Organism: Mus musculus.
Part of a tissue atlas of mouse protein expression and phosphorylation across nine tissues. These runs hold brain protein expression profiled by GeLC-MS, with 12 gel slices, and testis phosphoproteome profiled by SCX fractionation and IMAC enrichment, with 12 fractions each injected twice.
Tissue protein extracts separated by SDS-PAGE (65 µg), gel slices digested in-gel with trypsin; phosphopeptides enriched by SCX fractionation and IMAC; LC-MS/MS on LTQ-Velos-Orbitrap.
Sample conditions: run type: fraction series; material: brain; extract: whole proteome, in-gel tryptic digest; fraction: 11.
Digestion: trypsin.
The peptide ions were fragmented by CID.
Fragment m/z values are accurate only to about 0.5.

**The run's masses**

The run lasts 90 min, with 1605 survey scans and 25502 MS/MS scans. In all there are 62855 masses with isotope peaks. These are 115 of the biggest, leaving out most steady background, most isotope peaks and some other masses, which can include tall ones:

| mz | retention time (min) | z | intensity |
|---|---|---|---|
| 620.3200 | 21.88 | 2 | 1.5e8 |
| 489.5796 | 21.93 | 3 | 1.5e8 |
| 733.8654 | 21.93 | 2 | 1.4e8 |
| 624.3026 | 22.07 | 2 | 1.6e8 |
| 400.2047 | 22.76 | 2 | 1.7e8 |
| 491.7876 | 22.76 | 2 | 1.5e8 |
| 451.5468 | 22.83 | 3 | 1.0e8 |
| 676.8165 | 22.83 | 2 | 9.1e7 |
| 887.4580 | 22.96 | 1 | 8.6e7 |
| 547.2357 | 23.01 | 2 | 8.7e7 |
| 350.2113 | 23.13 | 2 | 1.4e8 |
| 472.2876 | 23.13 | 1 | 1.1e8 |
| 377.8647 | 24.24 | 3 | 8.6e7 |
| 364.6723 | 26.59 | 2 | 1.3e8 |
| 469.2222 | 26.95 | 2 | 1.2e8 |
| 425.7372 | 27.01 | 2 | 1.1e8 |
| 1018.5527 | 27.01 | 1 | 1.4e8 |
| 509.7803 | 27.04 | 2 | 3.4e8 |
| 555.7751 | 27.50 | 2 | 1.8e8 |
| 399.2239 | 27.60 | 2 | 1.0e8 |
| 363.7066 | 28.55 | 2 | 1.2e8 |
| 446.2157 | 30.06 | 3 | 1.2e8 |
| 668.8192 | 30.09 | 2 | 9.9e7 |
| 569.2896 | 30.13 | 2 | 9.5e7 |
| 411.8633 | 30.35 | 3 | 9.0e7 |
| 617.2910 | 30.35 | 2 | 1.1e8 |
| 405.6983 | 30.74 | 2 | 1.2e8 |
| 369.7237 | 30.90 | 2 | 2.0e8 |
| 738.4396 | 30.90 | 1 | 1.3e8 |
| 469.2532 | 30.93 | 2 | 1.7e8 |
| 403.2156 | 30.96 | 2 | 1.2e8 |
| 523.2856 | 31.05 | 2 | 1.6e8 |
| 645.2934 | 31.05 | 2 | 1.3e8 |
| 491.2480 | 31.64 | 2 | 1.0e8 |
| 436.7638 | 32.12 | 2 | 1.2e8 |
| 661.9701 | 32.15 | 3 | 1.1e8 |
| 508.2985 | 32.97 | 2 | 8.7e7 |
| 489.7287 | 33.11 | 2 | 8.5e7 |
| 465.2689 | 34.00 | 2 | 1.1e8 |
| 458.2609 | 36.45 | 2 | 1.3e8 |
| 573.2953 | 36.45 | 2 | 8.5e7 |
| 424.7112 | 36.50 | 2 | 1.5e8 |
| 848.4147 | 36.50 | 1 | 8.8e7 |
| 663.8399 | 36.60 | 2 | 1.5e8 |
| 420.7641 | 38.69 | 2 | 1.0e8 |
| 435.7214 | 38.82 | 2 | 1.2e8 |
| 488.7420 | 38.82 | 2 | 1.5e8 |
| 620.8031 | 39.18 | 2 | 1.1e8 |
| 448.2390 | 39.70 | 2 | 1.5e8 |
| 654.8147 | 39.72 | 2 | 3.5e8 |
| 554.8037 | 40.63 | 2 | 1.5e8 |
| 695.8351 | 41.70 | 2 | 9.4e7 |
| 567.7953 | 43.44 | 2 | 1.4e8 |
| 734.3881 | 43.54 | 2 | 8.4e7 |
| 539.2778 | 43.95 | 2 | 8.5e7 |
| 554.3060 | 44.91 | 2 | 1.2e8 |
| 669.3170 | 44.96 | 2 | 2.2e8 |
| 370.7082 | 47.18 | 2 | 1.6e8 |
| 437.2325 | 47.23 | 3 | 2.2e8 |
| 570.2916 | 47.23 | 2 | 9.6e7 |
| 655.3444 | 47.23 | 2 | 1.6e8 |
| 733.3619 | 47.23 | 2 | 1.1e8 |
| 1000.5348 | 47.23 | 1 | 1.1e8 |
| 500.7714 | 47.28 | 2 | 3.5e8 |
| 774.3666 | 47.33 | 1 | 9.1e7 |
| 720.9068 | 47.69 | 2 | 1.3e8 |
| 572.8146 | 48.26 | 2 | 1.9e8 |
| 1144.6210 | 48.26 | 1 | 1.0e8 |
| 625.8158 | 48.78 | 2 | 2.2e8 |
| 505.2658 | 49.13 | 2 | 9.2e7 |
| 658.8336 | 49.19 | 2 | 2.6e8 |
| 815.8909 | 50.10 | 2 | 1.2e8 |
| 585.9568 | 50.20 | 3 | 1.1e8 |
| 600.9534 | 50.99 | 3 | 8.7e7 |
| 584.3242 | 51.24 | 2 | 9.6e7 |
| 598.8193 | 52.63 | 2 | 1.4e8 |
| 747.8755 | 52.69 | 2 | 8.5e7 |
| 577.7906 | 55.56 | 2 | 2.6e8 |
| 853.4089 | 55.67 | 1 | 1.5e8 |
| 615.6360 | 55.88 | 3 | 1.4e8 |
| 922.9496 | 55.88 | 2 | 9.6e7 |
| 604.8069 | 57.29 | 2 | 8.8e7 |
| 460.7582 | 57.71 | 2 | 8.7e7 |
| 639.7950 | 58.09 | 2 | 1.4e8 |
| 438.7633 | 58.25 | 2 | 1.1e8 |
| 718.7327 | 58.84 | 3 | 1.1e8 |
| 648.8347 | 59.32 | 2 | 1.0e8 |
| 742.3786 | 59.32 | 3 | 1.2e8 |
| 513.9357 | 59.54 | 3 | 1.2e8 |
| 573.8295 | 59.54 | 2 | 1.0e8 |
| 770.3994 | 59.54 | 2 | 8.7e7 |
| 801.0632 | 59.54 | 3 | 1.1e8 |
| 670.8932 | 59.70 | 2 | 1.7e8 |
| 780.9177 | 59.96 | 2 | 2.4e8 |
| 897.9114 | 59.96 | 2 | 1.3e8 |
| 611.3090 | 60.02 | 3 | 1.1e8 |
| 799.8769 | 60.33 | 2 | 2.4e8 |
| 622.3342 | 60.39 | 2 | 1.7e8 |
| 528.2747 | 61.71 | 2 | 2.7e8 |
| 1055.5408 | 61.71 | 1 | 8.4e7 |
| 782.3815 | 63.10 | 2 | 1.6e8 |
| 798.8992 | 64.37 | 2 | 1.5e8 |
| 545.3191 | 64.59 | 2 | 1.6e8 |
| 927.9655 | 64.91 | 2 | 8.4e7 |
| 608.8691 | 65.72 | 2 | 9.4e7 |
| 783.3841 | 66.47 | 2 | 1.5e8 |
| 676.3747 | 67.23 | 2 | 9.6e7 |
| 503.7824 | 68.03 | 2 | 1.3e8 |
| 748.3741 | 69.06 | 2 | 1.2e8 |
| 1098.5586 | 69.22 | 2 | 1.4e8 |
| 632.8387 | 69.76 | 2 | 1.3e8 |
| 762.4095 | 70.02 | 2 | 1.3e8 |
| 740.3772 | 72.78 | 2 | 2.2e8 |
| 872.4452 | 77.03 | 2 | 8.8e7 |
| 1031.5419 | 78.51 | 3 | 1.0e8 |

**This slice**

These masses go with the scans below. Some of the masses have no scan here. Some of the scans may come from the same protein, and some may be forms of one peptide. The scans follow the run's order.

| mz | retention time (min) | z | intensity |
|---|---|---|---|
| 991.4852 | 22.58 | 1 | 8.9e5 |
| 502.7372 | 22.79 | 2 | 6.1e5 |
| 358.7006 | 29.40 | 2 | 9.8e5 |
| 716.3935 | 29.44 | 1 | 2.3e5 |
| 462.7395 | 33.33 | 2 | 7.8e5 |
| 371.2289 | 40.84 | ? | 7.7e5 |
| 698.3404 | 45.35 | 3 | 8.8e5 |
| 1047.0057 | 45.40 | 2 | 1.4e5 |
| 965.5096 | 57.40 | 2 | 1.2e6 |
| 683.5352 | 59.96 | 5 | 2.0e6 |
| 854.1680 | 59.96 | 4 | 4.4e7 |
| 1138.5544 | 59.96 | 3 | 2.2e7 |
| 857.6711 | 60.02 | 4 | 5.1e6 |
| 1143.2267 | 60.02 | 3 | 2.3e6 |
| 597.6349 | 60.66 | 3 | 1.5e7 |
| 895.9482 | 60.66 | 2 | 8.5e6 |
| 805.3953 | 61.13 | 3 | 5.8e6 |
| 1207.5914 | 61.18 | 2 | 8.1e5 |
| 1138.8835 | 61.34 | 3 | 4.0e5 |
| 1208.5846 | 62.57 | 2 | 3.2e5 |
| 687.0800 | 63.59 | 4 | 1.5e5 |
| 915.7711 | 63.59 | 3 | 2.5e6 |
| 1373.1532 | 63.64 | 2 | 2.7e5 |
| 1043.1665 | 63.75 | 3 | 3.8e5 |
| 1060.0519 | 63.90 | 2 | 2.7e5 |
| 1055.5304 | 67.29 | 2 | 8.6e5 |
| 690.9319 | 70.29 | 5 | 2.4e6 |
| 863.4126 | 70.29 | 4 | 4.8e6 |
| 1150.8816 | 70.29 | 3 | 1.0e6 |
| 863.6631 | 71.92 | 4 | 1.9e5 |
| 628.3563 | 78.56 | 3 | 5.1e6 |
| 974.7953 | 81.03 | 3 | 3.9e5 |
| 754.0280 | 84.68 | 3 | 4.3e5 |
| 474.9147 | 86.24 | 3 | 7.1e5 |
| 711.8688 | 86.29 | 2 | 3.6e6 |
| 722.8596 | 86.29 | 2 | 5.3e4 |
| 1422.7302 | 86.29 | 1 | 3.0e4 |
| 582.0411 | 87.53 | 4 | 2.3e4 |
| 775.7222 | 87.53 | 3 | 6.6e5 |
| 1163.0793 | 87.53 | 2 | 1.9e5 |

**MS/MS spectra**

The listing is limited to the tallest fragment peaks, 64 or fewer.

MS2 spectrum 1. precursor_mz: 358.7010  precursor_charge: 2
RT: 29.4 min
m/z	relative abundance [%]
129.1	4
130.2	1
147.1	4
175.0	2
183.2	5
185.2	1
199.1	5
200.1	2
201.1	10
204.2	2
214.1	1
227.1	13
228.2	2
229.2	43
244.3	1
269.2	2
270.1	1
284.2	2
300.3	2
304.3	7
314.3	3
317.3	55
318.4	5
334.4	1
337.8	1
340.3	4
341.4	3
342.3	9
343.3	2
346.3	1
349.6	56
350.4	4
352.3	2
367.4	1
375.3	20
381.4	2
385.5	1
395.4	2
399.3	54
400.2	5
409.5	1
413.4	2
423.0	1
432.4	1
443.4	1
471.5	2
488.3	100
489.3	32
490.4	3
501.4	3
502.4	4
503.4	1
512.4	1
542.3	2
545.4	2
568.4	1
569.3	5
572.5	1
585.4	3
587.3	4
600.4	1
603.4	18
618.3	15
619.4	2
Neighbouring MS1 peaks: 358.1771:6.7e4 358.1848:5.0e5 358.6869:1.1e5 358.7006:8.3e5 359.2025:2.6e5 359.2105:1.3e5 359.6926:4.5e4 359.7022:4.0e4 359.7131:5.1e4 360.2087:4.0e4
Call: DLLGNGK, 95%
Source protein: Glucose 1,6-bisphosphate synthase (Pgm2l1, Q8CAA7)
Fragment ions: y1 at 147.1, y2 at 204.2, y4 at 375.3, y5 at 488.3, b2 at 229.2, b3 at 342.3, b4 at 399.3, y1-H2O at 129.1, a2 at 201.1, a3 at 314.3, precursor-H2O 2+ at 349.6, b4 13C at 400.2, y5 13C at 489.3

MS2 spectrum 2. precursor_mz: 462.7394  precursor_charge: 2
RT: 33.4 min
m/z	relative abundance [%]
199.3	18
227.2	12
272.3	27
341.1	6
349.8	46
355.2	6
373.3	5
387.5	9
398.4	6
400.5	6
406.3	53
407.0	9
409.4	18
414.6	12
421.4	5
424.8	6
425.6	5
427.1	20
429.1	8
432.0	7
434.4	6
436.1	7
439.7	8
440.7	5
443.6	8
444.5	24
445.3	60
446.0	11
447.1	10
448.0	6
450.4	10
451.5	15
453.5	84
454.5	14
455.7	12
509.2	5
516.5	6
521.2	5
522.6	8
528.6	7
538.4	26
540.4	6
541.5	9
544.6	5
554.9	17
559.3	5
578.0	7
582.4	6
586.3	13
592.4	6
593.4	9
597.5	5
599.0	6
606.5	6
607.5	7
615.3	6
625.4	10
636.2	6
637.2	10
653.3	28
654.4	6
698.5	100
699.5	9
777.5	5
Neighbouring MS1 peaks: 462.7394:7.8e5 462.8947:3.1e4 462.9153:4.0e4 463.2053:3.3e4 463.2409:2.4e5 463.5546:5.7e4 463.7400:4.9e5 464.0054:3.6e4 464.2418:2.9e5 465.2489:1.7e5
Call: ILC[+57.0215]EHPR, 98%
Source protein: Galectin-related protein (Lgalsl, Q8VED9)
Fragment ions: y2 at 272.3, y3 at 409.4, y4 at 538.4, y5 at 698.5, y5 2+ at 349.8, y6 2+ at 406.3, b2 at 227.2, b3 at 387.5, b4 at 516.5, b5 at 653.3, a2 at 199.3, precursor-H2O 2+ at 453.5, b5 13C at 654.4, y5 13C at 699.5

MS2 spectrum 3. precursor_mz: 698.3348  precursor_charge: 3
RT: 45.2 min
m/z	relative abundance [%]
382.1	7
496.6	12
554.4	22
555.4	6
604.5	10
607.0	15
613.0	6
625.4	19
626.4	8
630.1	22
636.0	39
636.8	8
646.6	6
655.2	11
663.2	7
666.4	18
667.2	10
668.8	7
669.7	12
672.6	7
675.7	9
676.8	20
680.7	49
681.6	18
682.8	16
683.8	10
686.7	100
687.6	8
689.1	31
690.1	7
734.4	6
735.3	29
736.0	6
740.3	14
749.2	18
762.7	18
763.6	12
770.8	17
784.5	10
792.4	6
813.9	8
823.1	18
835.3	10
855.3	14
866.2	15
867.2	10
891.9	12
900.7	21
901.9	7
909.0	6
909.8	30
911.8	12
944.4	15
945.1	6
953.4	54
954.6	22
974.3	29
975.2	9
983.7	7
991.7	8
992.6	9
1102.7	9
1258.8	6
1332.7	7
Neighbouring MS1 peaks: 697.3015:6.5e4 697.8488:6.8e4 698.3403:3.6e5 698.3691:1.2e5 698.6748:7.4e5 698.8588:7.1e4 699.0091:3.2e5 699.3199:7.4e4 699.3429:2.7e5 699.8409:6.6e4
Call: STSSSFHTPAVTQHAPYFK, 90%
Source protein: Thioredoxin-dependent peroxide reductase, mitochondrial (Prdx3, P20108)
Fragment ions: y4 at 554.4, y5 at 625.4, y8 at 991.7, y8 2+ at 496.6, y11 at 1258.8, y11 2+ at 630.1, y12 2+ at 680.7, y13 2+ at 749.2, y15 2+ at 866.2, y16 2+ at 909.8, y16 3+ at 607.0, y17 2+ at 953.4, y17 3+ at 636.0, y18 3+ at 669.7, b7 at 734.4, b8 at 835.3, b11 at 1102.7, b13 2+ at 666.4, b14 2+ at 735.3, b15 2+ at 770.8, b18 2+ at 974.3, b17 2+ or y16-H2O 2+ at 900.7, y4 13C at 555.4, y5 13C at 626.4

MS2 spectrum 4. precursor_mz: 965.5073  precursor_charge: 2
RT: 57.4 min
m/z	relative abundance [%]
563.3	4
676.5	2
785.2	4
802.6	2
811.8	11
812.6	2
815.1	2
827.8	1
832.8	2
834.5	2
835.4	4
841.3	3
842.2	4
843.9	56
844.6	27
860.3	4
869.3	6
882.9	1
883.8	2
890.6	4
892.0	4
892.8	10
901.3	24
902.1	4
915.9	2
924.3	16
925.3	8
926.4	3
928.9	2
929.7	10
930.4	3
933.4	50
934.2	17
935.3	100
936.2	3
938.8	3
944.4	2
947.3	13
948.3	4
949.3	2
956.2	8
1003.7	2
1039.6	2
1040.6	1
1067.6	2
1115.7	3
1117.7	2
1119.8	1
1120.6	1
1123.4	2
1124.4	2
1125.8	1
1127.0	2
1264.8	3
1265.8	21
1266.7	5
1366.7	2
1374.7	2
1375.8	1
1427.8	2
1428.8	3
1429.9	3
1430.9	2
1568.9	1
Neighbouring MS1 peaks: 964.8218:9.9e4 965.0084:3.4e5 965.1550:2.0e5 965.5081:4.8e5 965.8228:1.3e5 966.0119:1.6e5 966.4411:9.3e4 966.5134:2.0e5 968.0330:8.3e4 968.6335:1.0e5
Call: KN[+0.9840]GGLGHM[+15.9949]NITLLSDITK selected as M+1, 85%
Source protein: Thioredoxin-dependent peroxide reductase, mitochondrial (Prdx3, P20108)
Fragment ions: y5 at 563.3, y6 at 676.5, y8 at 890.6, y9 at 1003.7, y10 at 1117.7, y11 at 1264.8, y16 2+ at 843.9, y17 2+ at 901.3, precursor-H2O 2+ at 956.2

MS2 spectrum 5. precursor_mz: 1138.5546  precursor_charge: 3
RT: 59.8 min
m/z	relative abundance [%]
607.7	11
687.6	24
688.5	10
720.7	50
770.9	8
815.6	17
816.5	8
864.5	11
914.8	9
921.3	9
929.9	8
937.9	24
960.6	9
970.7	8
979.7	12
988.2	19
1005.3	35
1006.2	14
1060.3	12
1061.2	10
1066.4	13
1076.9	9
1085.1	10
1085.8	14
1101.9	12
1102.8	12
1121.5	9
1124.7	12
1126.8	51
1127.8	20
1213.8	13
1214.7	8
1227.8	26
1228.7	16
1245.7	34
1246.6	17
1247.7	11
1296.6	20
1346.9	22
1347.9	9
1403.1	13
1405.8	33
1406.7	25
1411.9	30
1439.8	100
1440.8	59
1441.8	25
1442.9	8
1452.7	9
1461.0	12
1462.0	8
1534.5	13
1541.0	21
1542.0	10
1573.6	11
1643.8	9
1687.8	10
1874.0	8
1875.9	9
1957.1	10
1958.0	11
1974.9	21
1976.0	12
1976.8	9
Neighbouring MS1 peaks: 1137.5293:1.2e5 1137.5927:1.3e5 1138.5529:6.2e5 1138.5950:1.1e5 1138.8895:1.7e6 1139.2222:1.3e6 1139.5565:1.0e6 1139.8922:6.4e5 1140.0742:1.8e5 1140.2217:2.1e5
Call: AFQFVETHGEVC[+57.0215]PANWTPESPTIKPSPTASK, 99%
Source protein: Thioredoxin-dependent peroxide reductase, mitochondrial (Prdx3, P20108)
Fragment ions: y7 at 687.6, y8 at 815.6, y11 at 1126.8, y12 at 1213.8, y12 2+ at 607.7, y14 at 1439.8, y14 2+ at 720.7, y15 at 1541.0, y15 2+ at 770.9, y17 2+ at 921.3, y19 2+ at 1005.3, y20 2+ at 1085.1, y23 2+ at 1227.8, y24 2+ at 1296.6, y25 2+ at 1346.9, y27 2+ at 1461.0, y28 2+ at 1534.5, b8 at 960.6, b11 at 1245.7, b12 at 1405.8, b15 at 1687.8, b16 at 1874.0, b16 2+ at 937.9, b17 at 1974.9, b17 2+ at 988.2, y7 13C at 688.5, y8 13C at 816.5, y11 13C at 1127.8, y12 13C at 1214.7, b11 13C at 1246.6, b12 13C at 1406.7, y14 13C at 1440.8, y15 13C at 1542.0, b17 13C at 1976.0

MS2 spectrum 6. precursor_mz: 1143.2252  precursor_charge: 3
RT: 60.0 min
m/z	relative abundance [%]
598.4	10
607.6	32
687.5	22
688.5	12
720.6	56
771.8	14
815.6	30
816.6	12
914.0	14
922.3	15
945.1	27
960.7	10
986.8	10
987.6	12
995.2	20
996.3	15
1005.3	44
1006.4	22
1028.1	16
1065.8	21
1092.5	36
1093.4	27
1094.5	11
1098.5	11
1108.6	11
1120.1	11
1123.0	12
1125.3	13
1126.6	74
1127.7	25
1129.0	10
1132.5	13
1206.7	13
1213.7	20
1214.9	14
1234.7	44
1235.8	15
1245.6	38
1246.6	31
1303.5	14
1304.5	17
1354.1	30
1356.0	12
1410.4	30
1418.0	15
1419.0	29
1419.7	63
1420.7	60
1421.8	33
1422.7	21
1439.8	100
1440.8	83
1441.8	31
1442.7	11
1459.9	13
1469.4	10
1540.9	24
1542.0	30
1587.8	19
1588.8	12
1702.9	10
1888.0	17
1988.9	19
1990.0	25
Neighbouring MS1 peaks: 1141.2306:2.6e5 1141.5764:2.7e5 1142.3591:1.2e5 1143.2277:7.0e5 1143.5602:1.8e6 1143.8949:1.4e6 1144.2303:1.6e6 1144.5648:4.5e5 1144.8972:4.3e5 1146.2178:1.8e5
Call: AFQFVETHGEVC[+71.0371]PANWTPESPTIKPSPTASK, 40%
Source protein: Thioredoxin-dependent peroxide reductase, mitochondrial (Prdx3, P20108), if the peptide is right
Fragment ions: y7 at 687.5, y8 at 815.6, y11 at 1126.6, y12 at 1213.7, y12 2+ at 607.6, y14 at 1439.8, y14 2+ at 720.6, y15 at 1540.9, y19 2+ at 1005.3, y20 2+ at 1092.5, y23 2+ at 1234.7, y24 2+ at 1303.5, y25 2+ at 1354.1, y26 2+ at 1418.0, y28 3+ at 1028.1, b11 at 1245.6, b14 at 1587.8, b16 at 1888.0, b17 at 1988.9, b17 2+ at 995.2, b29 3+ at 1065.8, b12 or b25 2+ at 1419.7, y7 13C at 688.5, y8 13C at 816.6, y11 13C at 1127.7, y12 13C at 1214.9, b11 13C at 1246.6, y14 13C at 1440.8, b14 13C at 1588.8, b17 13C at 1990.0

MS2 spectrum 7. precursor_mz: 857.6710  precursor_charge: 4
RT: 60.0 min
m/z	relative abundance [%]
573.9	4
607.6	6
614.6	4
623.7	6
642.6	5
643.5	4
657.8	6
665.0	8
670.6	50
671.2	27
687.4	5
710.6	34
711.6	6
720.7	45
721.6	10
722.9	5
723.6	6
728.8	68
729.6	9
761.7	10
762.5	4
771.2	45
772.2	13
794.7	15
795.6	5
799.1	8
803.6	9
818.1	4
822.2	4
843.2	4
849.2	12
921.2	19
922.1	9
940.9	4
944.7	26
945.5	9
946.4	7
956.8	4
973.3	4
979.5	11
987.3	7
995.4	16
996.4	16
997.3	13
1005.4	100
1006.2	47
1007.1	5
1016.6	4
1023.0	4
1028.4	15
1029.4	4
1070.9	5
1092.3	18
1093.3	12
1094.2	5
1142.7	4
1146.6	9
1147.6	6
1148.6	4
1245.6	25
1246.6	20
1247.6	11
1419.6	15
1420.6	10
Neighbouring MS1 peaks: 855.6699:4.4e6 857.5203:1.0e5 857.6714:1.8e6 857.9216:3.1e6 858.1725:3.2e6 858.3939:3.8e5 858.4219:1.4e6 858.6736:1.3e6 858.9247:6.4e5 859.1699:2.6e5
Call: AFQFVETHGEVC[+71.0371]PANWTPESPTIKPSPTASK, 40%
Source protein: Thioredoxin-dependent peroxide reductase, mitochondrial (Prdx3, P20108), if the peptide is right
Fragment ions: y7 at 687.4, y14 2+ at 720.7, y15 2+ at 771.2, y17 2+ at 921.2, y19 2+ at 1005.4, y19 3+ at 670.6, y20 2+ at 1092.3, y20 3+ at 728.8, y21 3+ at 761.7, b10 at 1146.6, b10 2+ at 573.9, b11 at 1245.6, b12 at 1419.6, b12 2+ at 710.6, b14 2+ at 794.7, b16 2+ at 944.7, b17 2+ at 995.4, b10 13C at 1147.6, b11 13C at 1246.6, b12 13C at 1420.6

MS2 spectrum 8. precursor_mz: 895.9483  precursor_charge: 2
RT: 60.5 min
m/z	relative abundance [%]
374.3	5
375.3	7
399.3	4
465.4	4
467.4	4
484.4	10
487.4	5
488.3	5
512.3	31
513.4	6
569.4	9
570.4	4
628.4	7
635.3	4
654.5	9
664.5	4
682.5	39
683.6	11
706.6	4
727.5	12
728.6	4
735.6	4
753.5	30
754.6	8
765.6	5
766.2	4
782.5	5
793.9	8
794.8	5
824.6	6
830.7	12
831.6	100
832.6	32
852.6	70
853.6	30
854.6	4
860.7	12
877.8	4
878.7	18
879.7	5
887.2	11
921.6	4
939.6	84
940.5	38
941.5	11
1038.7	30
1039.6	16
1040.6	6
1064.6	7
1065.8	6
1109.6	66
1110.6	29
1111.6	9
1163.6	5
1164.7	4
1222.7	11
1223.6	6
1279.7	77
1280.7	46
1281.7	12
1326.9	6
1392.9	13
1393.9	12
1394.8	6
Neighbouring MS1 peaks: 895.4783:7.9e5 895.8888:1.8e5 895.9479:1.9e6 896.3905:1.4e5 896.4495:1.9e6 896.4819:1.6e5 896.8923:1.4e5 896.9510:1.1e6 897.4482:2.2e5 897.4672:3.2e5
Call: GFGHIGIAVPDVYSAC[+57.0215]K, 99%
Source protein: Lactoylglutathione lyase (Glo1, Q9CPU0)
Fragment ions: y4 at 465.4, y5 at 628.4, y6 at 727.5, y8 at 939.6, y9 at 1038.7, y10 at 1109.6, y11 at 1222.7, y12 at 1279.7, y13 at 1392.9, y14 2+ at 765.6, y15 2+ at 793.9, b4 at 399.3, b5 at 512.3, b6 at 569.4, b7 at 682.5, b8 at 753.5, b9 at 852.6, b11 at 1064.6, b12 at 1163.6, b13 at 1326.9, b7-H2O at 664.5, b8-H2O at 735.6, a5 at 484.4, a7 at 654.5, precursor-H2O 2+ at 887.2, b5 13C at 513.4, b6 13C at 570.4, b7 13C at 683.6, y6 13C at 728.6, b8 13C at 754.6, b9 13C at 853.6, y8 13C at 940.5, y9 13C at 1039.6, b11 13C at 1065.8, y10 13C at 1110.6, b12 13C at 1164.7, y11 13C at 1223.6, y12 13C at 1280.7, y13 13C at 1393.9

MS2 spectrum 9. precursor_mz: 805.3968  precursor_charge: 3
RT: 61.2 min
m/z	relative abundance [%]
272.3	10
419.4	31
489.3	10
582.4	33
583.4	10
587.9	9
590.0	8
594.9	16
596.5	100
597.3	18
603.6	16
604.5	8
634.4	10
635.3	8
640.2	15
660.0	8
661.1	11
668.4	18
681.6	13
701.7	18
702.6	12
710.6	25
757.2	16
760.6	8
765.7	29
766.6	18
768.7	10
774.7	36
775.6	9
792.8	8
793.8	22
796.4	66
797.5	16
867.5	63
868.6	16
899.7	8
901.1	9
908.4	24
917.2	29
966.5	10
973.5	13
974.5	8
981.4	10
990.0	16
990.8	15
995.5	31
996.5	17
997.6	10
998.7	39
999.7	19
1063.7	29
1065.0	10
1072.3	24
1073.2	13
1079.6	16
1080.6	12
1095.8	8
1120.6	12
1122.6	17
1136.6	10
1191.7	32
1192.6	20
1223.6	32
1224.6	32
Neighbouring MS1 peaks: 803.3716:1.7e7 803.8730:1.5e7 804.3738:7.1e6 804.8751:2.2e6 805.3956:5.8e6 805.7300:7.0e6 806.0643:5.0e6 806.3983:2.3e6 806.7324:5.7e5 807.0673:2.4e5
Call: LDDGHLNNSLGSPVQADVYFPR, 99%
Source protein: Galectin-related protein (Lgalsl, Q8VED9)
Fragment ions: y2 at 272.3, y3 at 419.4, y4 at 582.4, y5 at 681.6, y6 at 796.4, y7 at 867.5, y8 at 995.5, y10 at 1191.7, y10 2+ at 596.5, y11 2+ at 640.2, y12 2+ at 668.4, y14 2+ at 768.7, b9 at 966.5, b10 at 1079.6, b11 at 1136.6, b12 at 1223.6, b13 2+ at 661.1, b14 2+ at 710.6, b15 2+ at 774.7, b18 2+ at 917.2, b19 2+ at 998.7, b20 2+ at 1072.3, b21 2+ at 1120.6, y4 13C at 583.4, y6 13C at 797.5, y7 13C at 868.6, y8 13C at 996.5, b10 13C at 1080.6, y10 13C at 1192.6

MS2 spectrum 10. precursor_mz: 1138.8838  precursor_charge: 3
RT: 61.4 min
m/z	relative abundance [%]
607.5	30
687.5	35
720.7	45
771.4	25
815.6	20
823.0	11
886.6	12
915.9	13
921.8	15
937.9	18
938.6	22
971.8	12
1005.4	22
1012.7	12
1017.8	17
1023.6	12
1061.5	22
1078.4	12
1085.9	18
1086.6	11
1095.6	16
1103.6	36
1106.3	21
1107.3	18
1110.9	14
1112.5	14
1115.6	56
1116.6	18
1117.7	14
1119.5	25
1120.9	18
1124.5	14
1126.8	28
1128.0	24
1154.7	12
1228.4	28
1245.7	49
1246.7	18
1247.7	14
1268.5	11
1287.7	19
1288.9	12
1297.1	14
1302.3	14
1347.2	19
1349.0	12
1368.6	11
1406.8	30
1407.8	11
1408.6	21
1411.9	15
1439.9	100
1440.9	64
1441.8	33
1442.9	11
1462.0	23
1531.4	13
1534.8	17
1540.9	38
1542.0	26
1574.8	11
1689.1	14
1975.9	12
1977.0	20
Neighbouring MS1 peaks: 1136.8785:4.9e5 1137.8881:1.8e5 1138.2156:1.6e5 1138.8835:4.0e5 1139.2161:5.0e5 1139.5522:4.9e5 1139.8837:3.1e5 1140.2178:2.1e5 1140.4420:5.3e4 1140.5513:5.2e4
Against scan 5, this peptide measures about 0.99 Da heavier. The peaks in common include that scan's y11, y12 2+, y14, y14 2+, y15, y15 2+, y25 2+ and y28 2+.
Call: AFQFVETHGEVC[+57.0215]PAN[+0.9840]WTPESPTIKPSPTASK, 65%
Source protein: Thioredoxin-dependent peroxide reductase, mitochondrial (Prdx3, P20108), if the peptide is right
Fragment ions: y7 at 687.5, y8 at 815.6, y11 at 1126.8, y12 2+ at 607.5, y14 at 1439.9, y14 2+ at 720.7, y15 at 1540.9, y15 2+ at 771.4, y17 2+ at 921.8, y20 2+ at 1085.9, y23 2+ at 1228.4, y25 2+ at 1347.2, y26 2+ at 1411.9, y28 2+ at 1534.8, y30 3+ at 1115.6, b11 at 1245.7, b16 2+ at 937.9, b17 at 1975.9, b26 3+ at 971.8, b29 3+ at 1061.5, y10-NH3 at 1012.7, y24-H2O 2+ at 1287.7, y11 13C at 1128.0, b11 13C at 1246.7, y14 13C at 1440.9, y15 13C at 1542.0

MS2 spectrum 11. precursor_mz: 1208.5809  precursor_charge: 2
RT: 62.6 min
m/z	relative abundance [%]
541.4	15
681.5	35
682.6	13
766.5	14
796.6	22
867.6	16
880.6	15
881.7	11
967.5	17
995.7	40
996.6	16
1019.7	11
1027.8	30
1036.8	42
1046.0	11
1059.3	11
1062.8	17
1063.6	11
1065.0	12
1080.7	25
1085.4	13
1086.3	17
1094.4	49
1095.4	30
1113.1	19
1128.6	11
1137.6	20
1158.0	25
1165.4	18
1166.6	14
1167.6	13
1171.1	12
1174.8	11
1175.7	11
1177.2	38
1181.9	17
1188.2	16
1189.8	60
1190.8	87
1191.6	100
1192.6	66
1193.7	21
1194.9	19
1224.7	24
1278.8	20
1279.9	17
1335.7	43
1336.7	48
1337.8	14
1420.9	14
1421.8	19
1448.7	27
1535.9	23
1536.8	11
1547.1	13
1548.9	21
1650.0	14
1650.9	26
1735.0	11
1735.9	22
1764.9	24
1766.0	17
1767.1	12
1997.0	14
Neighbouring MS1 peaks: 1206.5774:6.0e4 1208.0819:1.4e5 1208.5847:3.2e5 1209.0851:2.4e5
Call: LDDGHLN[+0.9840]NSLGSPVQADVYFPR selected as M+1, 85%
Source protein: Galectin-related protein (Lgalsl, Q8VED9)
Fragment ions: y5 at 681.5, y6 at 796.6, y7 at 867.6, y8 at 995.7, y10 at 1191.6, y11 at 1278.8, y12 at 1335.7, y13 at 1448.7, y14 at 1535.9, y15 at 1650.0, y16 at 1764.9, y19 2+ at 1036.8, b7 at 766.5, b8 at 880.6, b9 at 967.5, b10 at 1080.7, b11 at 1137.6, b12 at 1224.7, b14 at 1420.9, b15 at 1548.9, b17 at 1735.0, b19 at 1997.0, y10-NH3 at 1174.8, y19-H2O 2+ at 1027.8, b10-H2O at 1062.8, y20 2+ or y9 at 1094.4, y5 13C at 682.6, y8 13C at 996.6, y10 13C at 1192.6, y11 13C at 1279.9, y14 13C at 1536.8, y16 13C at 1766.0

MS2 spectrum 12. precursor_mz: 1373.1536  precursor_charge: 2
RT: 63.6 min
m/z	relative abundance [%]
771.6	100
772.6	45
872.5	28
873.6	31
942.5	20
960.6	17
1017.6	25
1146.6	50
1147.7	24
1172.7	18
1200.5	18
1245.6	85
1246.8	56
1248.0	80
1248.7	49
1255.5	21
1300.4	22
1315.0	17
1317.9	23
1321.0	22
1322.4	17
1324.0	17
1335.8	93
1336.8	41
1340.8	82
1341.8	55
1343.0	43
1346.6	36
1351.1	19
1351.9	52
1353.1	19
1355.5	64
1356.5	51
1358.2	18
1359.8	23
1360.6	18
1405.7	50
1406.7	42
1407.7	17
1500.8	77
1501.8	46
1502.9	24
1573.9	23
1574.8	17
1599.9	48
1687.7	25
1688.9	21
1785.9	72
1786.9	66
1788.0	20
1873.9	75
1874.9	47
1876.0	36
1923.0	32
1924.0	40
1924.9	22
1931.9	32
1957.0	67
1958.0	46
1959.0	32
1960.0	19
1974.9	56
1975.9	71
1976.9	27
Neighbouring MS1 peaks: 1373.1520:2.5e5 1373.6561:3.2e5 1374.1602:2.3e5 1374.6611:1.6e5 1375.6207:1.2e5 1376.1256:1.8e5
Against scan 5, the neutral mass is about 668.35 Da lighter. Shared peaks include scan 5's b8, b11, b12, b15, b16 and b17. Shifted by that mass, divided by the ion's charge: scan 5's y14 to 771.6 (y7 here), y15 to 872.5 (y8 here), y28 2+ to 1200.5 (y21 2+ here).
Call: AFQFVETHGEVC[+57.0215]PANWTPESPTIK, 99%
Source protein: Thioredoxin-dependent peroxide reductase, mitochondrial (Prdx3, P20108)
Fragment ions: y7 at 771.6, y8 at 872.5, y10 at 1172.7, y12 at 1340.8, y13 at 1500.8, y14 at 1599.9, y16 at 1785.9, y17 at 1923.0, y21 2+ at 1200.5, b8 at 960.6, b9 at 1017.6, b10 at 1146.6, b11 at 1245.6, b12 at 1405.7, b14 at 1573.9, b15 at 1687.7, b16 at 1873.9, b17 at 1974.9, b23 2+ at 1300.4, b8-H2O at 942.5, y7 13C at 772.6, b10 13C at 1147.7, b11 13C at 1246.8, y12 13C at 1341.8, b12 13C at 1406.7, y13 13C at 1501.8, b14 13C at 1574.8, b15 13C at 1688.9, y16 13C at 1786.9, b16 13C at 1874.9, y17 13C at 1924.0, b17 13C at 1975.9

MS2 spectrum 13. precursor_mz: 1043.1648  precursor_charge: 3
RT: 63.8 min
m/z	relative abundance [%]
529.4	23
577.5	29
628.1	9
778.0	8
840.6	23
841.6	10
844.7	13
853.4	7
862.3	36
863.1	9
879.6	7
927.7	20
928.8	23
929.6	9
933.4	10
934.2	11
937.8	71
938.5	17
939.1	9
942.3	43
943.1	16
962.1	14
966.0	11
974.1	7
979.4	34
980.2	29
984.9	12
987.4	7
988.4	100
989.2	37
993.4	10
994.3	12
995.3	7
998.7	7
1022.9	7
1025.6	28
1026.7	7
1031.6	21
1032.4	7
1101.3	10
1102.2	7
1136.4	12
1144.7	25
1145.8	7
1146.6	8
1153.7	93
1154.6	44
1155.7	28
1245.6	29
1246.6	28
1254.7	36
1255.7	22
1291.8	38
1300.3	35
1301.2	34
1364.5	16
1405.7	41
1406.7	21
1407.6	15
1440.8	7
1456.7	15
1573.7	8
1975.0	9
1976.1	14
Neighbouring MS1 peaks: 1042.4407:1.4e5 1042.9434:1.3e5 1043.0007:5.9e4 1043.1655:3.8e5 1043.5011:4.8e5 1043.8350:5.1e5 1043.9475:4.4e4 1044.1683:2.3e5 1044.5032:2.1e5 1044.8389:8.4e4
Compared with scan 5, the neutral mass is about 286.17 Da lighter. Recurring here: scan 5's b11, b12, b16 2+, b17 and b17 2+. Moved by the same mass, divided by the ion's charge: scan 5's y8 to 529.4 (y5 here), y11 to 840.6 (y8 here), y14 to 1153.7 (y11 here), y14 2+ to 577.5 (y11 2+ here), y15 to 1254.7 (y12 here).
Call: AFQFVETHGEVC[+57.0215]PANWTPESPTIKPSPT, 90%
Source protein: Thioredoxin-dependent peroxide reductase, mitochondrial (Prdx3, P20108)
Fragment ions: y5 at 529.4, y8 at 840.6, y11 at 1153.7, y11 2+ at 577.5, y12 at 1254.7, y12 2+ at 628.1, y13 at 1440.8, y14 2+ at 778.0, y16 2+ at 862.3, b10 at 1146.6, b11 at 1245.6, b12 at 1405.7, b14 at 1573.7, b15 2+ at 844.7, b16 2+ at 937.8, b17 at 1975.0, b17 2+ at 988.4, b19 2+ at 1101.3, b23 2+ at 1300.3, b24 2+ at 1364.5, y17 2+ or b25 3+ at 942.3, y8 13C at 841.6, y11 13C at 1154.6, b11 13C at 1246.6, y12 13C at 1255.7, b12 13C at 1406.7

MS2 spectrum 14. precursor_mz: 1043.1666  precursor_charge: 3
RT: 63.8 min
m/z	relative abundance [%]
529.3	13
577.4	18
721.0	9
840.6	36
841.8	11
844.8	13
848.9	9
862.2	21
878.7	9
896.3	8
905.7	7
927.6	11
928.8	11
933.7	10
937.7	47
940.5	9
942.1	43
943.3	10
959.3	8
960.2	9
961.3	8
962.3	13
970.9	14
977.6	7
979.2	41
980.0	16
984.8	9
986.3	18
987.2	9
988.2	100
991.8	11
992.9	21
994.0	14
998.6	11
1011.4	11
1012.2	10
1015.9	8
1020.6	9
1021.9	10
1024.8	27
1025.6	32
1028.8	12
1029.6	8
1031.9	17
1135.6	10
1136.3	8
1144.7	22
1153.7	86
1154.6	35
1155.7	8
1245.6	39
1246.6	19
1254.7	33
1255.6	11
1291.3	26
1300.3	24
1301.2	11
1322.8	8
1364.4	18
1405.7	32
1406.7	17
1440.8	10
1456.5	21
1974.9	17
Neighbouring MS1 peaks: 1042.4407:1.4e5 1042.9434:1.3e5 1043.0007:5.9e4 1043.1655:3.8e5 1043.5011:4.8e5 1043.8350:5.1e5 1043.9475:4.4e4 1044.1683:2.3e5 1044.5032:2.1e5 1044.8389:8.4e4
The same precursor as scan 13 and at about the same time. Shared peaks include that scan's b24 2+, y5, y8, y11, y11 2+, y12, y13 and y16 2+.
Call: AFQFVETHGEVC[+57.0215]PANWTPESPTIKPSPT, 90%
Source protein: Thioredoxin-dependent peroxide reductase, mitochondrial (Prdx3, P20108)
Fragment ions: y5 at 529.3, y8 at 840.6, y9 at 927.6, y11 at 1153.7, y11 2+ at 577.4, y12 at 1254.7, y13 at 1440.8, y13 2+ at 721.0, y16 2+ at 862.2, y17 2+ at 942.1, y18 2+ at 991.8, b11 at 1245.6, b12 at 1405.7, b15 2+ at 844.8, b16 2+ at 937.7, b17 at 1974.9, b17 2+ at 988.2, b20 2+ at 1144.7, b23 2+ at 1300.3, b24 2+ at 1364.4, b26 2+ at 1456.5, b17-H2O 2+ at 979.2, b23-H2O 2+ at 1291.3, b20-H2O 2+ or y11-H2O at 1135.6, y8 13C at 841.8, y11 13C at 1154.6, b11 13C at 1246.6, y12 13C at 1255.6, b12 13C at 1406.7

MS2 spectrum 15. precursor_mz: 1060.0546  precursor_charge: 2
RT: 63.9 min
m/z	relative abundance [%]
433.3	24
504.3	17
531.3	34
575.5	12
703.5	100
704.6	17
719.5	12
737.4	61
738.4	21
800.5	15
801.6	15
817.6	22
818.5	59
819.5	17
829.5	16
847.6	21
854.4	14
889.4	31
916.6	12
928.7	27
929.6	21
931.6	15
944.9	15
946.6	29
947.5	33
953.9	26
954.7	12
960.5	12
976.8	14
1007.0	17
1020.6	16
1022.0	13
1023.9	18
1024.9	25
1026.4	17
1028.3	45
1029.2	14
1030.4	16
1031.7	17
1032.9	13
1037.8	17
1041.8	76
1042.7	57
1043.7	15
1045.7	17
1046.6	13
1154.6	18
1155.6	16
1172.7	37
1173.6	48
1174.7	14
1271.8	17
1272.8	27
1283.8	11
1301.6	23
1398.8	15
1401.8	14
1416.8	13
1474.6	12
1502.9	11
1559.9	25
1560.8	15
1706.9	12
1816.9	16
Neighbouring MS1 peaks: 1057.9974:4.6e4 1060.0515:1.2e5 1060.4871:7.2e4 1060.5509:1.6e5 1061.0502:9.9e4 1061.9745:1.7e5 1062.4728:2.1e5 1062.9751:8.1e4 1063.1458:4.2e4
Call: IVEAFGTEVLLEN[+0.9840]GDIDRK, 99%
Source protein: Dephospho-CoA kinase domain-containing protein (Dcakd, Q8BHC4)
Fragment ions: y4 at 531.3, y6 at 703.5, y7 at 818.5, y8 at 947.5, y10 at 1173.6, y11 at 1272.8, y12 at 1401.8, y13 at 1502.9, y14 at 1559.9, y15 at 1706.9, y16 2+ at 889.4, b8 at 847.6, b9 at 946.6, b11 at 1172.7, b12 at 1301.6, b13 at 1416.8, b17 at 1816.9, y7-H2O at 800.5, b8-H2O at 829.5, b11-H2O at 1154.6, b12-H2O at 1283.8, b13-H2O at 1398.8, a10 at 1031.7, y6 13C at 704.6, y10 13C at 1174.7, y14 13C at 1560.8

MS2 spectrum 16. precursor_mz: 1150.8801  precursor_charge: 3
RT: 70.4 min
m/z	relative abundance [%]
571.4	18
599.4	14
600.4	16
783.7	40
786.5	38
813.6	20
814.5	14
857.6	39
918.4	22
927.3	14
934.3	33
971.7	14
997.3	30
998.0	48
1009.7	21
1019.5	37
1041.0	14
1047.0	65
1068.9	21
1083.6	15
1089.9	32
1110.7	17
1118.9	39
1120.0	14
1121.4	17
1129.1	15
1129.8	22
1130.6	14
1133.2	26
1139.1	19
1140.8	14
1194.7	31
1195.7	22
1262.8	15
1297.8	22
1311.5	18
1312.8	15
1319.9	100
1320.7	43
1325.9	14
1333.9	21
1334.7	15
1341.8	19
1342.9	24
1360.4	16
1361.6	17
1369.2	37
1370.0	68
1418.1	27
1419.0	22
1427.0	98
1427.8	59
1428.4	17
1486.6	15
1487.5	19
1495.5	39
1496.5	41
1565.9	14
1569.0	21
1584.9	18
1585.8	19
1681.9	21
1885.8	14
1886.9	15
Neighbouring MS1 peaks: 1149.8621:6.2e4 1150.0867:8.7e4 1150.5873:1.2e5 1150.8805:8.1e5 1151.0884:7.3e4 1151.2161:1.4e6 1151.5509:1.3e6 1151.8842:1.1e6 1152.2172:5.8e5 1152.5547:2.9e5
Call: ANEFHDVNC[+57.0215]EVVAVSVDSHFSHLAWINTPR, 99%
Source protein: Thioredoxin-dependent peroxide reductase, mitochondrial (Prdx3, P20108)
Fragment ions: y5 at 600.4, y6 at 786.5, y7 at 857.6, y10 at 1194.7, y11 at 1341.8, y13 at 1565.9, y13 2+ at 783.7, y16 2+ at 934.3, y18 2+ at 1019.5, y19 2+ at 1068.9, y22 2+ at 1262.8, y23 2+ at 1319.9, y24 2+ at 1369.2, y25 2+ at 1427.0, y26 2+ at 1495.5, y26 3+ at 997.3, y27 2+ at 1569.0, b5 at 599.4, b7 at 813.6, b8 at 927.3, b14 at 1584.9, b17 at 1885.8, b20 2+ at 1129.1, b23 2+ at 1297.8, y24-H2O 2+ at 1360.4, a5 at 571.4, y10 13C at 1195.7, b14 13C at 1585.8, b17 13C at 1886.9

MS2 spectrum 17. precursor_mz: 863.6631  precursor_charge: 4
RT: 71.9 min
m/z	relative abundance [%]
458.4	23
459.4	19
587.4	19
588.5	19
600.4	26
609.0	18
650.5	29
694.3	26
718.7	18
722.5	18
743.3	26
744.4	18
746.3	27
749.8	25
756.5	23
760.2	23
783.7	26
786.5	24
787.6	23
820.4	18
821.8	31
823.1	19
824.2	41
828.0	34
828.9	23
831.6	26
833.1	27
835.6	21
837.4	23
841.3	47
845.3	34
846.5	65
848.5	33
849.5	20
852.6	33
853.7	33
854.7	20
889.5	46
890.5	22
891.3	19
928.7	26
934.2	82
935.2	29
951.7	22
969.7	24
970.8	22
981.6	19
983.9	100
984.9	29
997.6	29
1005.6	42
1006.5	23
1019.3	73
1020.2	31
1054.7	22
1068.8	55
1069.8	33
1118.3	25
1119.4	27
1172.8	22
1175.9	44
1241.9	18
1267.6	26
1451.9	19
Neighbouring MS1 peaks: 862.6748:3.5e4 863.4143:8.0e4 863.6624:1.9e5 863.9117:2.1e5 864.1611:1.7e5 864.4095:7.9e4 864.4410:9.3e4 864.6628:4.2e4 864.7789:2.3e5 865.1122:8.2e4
Call: ANEFHDVNC[+57.0215]EVVAVSVDSHFSHLAWINTPR selected as M+1, 75%
Source protein: Thioredoxin-dependent peroxide reductase, mitochondrial (Prdx3, P20108), if the peptide is right
Fragment ions: y5 at 600.4, y6 at 786.5, y14 2+ at 841.3, y16 2+ at 934.2, y17 2+ at 983.9, y18 2+ at 1019.3, y19 2+ at 1068.8, y20 2+ at 1118.3, b10 2+ at 609.0, b13 2+ at 743.3, b21 2+ at 1172.8, b24 3+ at 889.5

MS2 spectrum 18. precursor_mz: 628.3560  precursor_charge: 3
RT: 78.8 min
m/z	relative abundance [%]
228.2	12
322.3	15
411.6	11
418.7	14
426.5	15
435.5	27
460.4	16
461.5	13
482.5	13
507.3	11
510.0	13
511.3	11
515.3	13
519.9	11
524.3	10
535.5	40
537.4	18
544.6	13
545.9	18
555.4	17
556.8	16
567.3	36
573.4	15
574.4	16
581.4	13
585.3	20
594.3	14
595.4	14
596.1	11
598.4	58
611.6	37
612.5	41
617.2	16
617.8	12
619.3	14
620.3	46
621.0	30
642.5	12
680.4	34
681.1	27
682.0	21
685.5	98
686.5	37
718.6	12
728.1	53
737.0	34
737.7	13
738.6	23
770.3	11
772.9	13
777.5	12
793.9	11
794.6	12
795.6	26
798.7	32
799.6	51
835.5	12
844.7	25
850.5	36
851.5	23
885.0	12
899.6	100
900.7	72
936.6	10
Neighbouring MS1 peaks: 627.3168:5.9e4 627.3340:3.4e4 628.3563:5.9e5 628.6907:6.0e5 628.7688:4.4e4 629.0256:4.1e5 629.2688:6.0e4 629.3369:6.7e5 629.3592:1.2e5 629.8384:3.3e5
Call: no confident match

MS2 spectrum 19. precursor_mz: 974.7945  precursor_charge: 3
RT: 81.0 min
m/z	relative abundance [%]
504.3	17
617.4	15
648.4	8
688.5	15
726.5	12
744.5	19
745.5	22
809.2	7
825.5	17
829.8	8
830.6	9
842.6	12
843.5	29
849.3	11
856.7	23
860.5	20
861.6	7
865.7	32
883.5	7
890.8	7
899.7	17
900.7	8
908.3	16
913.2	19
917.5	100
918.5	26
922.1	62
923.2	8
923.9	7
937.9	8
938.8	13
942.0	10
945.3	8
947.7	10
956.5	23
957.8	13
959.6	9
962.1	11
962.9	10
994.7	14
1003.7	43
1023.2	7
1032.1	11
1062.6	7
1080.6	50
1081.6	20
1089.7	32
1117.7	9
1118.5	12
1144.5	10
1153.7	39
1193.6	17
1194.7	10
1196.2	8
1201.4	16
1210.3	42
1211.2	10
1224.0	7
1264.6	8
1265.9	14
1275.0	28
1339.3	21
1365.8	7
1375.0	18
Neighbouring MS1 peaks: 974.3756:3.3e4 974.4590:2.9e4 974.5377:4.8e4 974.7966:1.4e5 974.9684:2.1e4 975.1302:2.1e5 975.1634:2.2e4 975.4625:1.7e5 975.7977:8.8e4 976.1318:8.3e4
Call: LADWIHSSGGWAEFTALYGDGALEEAR, 99%
Source protein: Bcl-2-like protein 2 (Bcl2l2, P70345)
Fragment ions: y4 at 504.3, y5 at 617.4, y6 at 688.5, y7 at 745.5, y8 at 860.5, y9 at 917.5, y10 at 1080.6, y11 at 1193.6, y12 at 1264.6, b15 2+ at 829.8, b16 2+ at 865.7, b17 2+ at 922.1, b18 2+ at 1003.7, b19 2+ at 1032.1, b20 2+ at 1089.7, b22 2+ at 1153.7, b23 2+ at 1210.3, b25 2+ at 1339.3, b26 2+ at 1375.0, y10-H2O at 1062.6, b17-H2O 2+ at 913.2, b18-H2O 2+ at 994.7, b19-H2O 2+ at 1023.2, b22-H2O 2+ at 1144.5, b16-H2O 2+ or y16 2+ at 856.7, y8 13C at 861.6, y9 13C at 918.5, y10 13C at 1081.6, y11 13C at 1194.7

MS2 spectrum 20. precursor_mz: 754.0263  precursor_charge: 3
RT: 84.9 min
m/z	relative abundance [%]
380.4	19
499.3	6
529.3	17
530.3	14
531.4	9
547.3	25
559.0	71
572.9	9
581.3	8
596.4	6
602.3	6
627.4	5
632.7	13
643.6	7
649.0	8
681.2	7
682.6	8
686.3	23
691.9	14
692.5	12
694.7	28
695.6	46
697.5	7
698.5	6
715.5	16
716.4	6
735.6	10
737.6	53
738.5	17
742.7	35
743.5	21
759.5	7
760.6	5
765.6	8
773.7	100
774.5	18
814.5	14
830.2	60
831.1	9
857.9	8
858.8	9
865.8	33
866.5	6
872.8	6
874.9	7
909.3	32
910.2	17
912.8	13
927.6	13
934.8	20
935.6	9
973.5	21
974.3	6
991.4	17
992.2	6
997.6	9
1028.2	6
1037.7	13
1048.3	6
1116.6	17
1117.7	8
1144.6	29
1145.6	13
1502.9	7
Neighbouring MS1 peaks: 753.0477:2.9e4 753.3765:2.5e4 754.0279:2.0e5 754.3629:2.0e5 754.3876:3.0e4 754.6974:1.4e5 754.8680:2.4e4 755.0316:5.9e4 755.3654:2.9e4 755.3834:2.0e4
Call: unknown

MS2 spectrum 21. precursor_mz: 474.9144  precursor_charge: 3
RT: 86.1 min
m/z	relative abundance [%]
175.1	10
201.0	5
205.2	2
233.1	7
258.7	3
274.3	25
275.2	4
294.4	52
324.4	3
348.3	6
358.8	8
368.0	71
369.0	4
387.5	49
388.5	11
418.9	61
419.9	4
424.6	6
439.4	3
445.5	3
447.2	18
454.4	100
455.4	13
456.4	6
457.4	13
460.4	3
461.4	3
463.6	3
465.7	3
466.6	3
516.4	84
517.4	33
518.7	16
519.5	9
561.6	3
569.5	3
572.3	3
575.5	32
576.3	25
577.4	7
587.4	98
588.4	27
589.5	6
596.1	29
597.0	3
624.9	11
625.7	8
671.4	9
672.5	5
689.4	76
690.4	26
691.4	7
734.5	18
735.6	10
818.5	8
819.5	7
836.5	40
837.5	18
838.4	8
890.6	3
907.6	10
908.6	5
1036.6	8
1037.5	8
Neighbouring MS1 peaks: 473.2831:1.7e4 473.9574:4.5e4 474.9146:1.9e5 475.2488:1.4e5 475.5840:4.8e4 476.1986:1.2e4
Call: TMVDELFAEIVR, 99%
Source protein: Ras-related protein Rap-2a (Rap2a, Q80ZJ1)
Fragment ions: y1 at 175.1, y2 at 274.3, y3 at 387.5, y4 at 516.4, y5 at 587.4, y5 2+ at 294.4, y6 at 734.5, y6 2+ at 368.0, y10 2+ at 596.1, b2 at 233.1, b4 at 447.2, b6 at 689.4, b7 at 836.5, b7 2+ at 418.9, b8 at 907.6, b8 2+ at 454.4, b9 at 1036.6, b9 2+ at 518.7, b10 2+ at 575.5, b11 2+ at 624.9, y6-H2O 2+ at 358.8, b6-H2O at 671.4, b7-H2O at 818.5, a2 at 205.2, y3 13C at 388.5, y4 13C at 517.4, y5 13C at 588.4, b6-H2O 13C at 672.5, b6 13C at 690.4, y6 13C at 735.6, b7 13C at 837.5, b8 13C at 908.6

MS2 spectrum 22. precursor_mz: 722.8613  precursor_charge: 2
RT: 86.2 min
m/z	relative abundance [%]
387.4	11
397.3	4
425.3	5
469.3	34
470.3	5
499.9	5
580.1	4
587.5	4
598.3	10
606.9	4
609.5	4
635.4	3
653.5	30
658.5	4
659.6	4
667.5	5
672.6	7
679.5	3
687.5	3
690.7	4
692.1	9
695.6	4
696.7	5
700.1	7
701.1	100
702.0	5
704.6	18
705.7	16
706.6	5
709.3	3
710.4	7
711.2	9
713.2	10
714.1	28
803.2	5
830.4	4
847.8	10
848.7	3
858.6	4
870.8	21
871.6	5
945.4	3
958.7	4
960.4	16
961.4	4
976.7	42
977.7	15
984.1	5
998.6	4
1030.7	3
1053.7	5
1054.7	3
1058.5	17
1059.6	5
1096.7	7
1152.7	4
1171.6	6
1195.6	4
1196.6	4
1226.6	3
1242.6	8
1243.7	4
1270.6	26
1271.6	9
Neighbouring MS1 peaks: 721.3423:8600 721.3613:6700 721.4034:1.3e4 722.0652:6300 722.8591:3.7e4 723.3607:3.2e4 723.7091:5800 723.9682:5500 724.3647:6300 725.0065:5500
Relative to scan 21, the neutral mass is about 21.99 Da heavier. The peaks in common include scan 21's y3 and y5. Shifted by that mass, divided by the ion's charge: that scan's b4 to 469.3, b9 to 1058.5, y10 2+ to 606.9.
Call: TMVDELFAEIVR and a sodium ion in place of a proton (+21.982 Da), position not fixed by the fragments, 90%
Source protein: Ras-related protein Rap-2a (Rap2a, Q80ZJ1)
Fragment ions: y3 at 387.4, y5 at 587.5, y8 at 976.7, y10 2+ at 606.9, b4 at 469.3, b5 at 598.3, b9 at 1058.5, b10 at 1171.6, b11 at 1270.6, y8-H2O at 958.7, y10-NH3 at 1195.6, precursor-H2O 2+ at 714.1, b4 13C at 470.3, y8 13C at 977.7, b9 13C at 1059.6, b11 13C at 1271.6

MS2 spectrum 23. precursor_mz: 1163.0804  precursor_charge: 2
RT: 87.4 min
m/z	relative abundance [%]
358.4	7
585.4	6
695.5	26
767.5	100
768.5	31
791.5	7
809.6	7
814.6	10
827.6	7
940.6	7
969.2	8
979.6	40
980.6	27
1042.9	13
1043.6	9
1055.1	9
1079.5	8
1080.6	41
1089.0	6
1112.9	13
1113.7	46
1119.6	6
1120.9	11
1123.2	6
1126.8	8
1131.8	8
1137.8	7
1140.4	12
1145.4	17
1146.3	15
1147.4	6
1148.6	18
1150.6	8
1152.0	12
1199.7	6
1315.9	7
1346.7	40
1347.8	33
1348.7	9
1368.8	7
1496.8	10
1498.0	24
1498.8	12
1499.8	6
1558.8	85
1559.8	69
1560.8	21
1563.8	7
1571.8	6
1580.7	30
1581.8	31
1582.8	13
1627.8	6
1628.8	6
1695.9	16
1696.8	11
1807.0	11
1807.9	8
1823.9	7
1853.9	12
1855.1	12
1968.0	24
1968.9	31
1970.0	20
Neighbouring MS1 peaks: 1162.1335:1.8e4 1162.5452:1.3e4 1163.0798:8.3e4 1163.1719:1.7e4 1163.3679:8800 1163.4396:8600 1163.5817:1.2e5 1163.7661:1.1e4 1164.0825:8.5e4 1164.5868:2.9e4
Call: GLAFIQDPDGYWIEILNPNK and a sodium ion in place of a proton (+21.982 Da), position not fixed by the fragments, 90%
Source protein: Lactoylglutathione lyase (Glo1, Q9CPU0)
Fragment ions: y3 at 358.4, y5 at 585.4, y7 at 827.6, y8 at 940.6, y9 at 1126.8, y11 at 1346.7, y13 at 1558.8, y14 at 1695.9, y15 at 1823.9, y16 2+ at 969.2, y17 2+ at 1042.9, b7 at 767.5, b9 at 979.6, b11 at 1199.7, b14 at 1627.8, b16 at 1853.9, b17 at 1968.0, y7-H2O at 809.6, y15-NH3 at 1807.0, b7 13C at 768.5, b9 13C at 980.6, y11 13C at 1347.8, y13 13C at 1559.8, b14 13C at 1628.8, y14 13C at 1696.8, y15-NH3 13C at 1807.9, b16 13C at 1855.1, b17 13C at 1968.9

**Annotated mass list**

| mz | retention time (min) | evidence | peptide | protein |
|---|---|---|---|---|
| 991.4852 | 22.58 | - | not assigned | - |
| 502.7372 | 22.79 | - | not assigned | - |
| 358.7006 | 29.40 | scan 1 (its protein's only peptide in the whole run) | DLLGNGK | Pgm2l1 (rests on one peptide) |
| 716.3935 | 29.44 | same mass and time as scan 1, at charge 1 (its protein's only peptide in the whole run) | DLLGNGK | Pgm2l1 (rests on one peptide) |
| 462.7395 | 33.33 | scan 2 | ILC[+57.0215]EHPR | Lgalsl |
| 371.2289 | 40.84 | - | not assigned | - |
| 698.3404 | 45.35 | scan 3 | STSSSFHTPAVTQHAPYFK | Prdx3 |
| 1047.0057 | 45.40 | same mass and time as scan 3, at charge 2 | STSSSFHTPAVTQHAPYFK | Prdx3 |
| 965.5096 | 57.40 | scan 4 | KN[+0.9840]GGLGHM[+15.9949]NITLLSDITK selected as M+1 | Prdx3 |
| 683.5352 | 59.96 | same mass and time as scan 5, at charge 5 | AFQFVETHGEVC[+57.0215]PANWTPESPTIKPSPTASK | Prdx3 |
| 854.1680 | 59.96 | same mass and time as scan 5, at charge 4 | AFQFVETHGEVC[+57.0215]PANWTPESPTIKPSPTASK | Prdx3 |
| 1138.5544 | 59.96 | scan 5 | AFQFVETHGEVC[+57.0215]PANWTPESPTIKPSPTASK | Prdx3 |
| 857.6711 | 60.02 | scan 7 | AFQFVETHGEVC[+71.0371]PANWTPESPTIKPSPTASK (only a guess) | Prdx3, if the peptide is right |
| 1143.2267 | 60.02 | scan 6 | AFQFVETHGEVC[+71.0371]PANWTPESPTIKPSPTASK (only a guess) | Prdx3, if the peptide is right |
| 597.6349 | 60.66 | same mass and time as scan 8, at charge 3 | GFGHIGIAVPDVYSAC[+57.0215]K | Glo1 |
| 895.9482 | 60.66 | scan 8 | GFGHIGIAVPDVYSAC[+57.0215]K | Glo1 |
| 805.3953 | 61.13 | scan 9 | LDDGHLNNSLGSPVQADVYFPR | Lgalsl |
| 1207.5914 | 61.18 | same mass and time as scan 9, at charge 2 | LDDGHLNNSLGSPVQADVYFPR | Lgalsl |
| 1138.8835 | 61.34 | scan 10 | AFQFVETHGEVC[+57.0215]PAN[+0.9840]WTPESPTIKPSPTASK (uncertain) | Prdx3, if the peptide is right |
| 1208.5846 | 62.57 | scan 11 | LDDGHLN[+0.9840]NSLGSPVQADVYFPR selected as M+1 | Lgalsl |
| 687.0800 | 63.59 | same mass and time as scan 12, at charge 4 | AFQFVETHGEVC[+57.0215]PANWTPESPTIK | Prdx3 |
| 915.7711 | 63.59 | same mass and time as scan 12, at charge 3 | AFQFVETHGEVC[+57.0215]PANWTPESPTIK | Prdx3 |
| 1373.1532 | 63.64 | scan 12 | AFQFVETHGEVC[+57.0215]PANWTPESPTIK | Prdx3 |
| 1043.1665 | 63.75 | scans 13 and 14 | AFQFVETHGEVC[+57.0215]PANWTPESPTIKPSPT | Prdx3 |
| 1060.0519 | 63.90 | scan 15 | IVEAFGTEVLLEN[+0.9840]GDIDRK | Dcakd |
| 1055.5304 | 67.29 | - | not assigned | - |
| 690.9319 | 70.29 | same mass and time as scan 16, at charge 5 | ANEFHDVNC[+57.0215]EVVAVSVDSHFSHLAWINTPR | Prdx3 |
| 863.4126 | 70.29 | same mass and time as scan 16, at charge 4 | ANEFHDVNC[+57.0215]EVVAVSVDSHFSHLAWINTPR | Prdx3 |
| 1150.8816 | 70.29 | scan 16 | ANEFHDVNC[+57.0215]EVVAVSVDSHFSHLAWINTPR | Prdx3 |
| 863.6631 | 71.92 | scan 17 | ANEFHDVNC[+57.0215]EVVAVSVDSHFSHLAWINTPR selected as M+1 (uncertain) | Prdx3, if the peptide is right |
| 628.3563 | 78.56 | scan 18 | not assigned | - |
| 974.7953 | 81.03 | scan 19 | LADWIHSSGGWAEFTALYGDGALEEAR | Bcl2l2 |
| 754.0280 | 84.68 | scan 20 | not assigned | - |
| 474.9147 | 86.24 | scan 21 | TMVDELFAEIVR | Rap2a |
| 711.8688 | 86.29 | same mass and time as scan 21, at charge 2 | TMVDELFAEIVR | Rap2a |
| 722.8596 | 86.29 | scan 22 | TMVDELFAEIVR with a sodium ion in place of a proton (+21.982 Da); the site is not settled | Rap2a |
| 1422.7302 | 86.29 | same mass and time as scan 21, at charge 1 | TMVDELFAEIVR | Rap2a |
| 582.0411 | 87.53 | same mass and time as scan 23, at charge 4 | GLAFIQDPDGYWIEILNPNK and a sodium ion in place of a proton (+21.982 Da), position not fixed by the fragments | Glo1 |
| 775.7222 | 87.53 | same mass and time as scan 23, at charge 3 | GLAFIQDPDGYWIEILNPNK, carrying a sodium ion in place of a proton (+21.982 Da) at an undetermined site | Glo1 |
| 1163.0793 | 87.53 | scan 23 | GLAFIQDPDGYWIEILNPNK and a sodium ion in place of a proton (+21.982 Da), position not fixed by the fragments | Glo1 |

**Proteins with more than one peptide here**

- Scans 2, 9 and 11: 2 peptides of Galectin-related protein (Lgalsl, Q8VED9). These scans cover residues 14-35 and 128-134 of its 172 residues.
- Scans 3, 4, 5, 12, 13, 14 and 16: 6 peptides of Thioredoxin-dependent peroxide reductase, mitochondrial (Prdx3, P20108). These scans cover residues 56-74, 120-167 and 219-249 of its 257 residues. Scans 6, 7, 10 and 17 may belong here too.
- Scans 8 and 23: 2 peptides of Lactoylglutathione lyase (Glo1, Q9CPU0). These scans cover residues 124-140 and 160-179 of its 184 residues.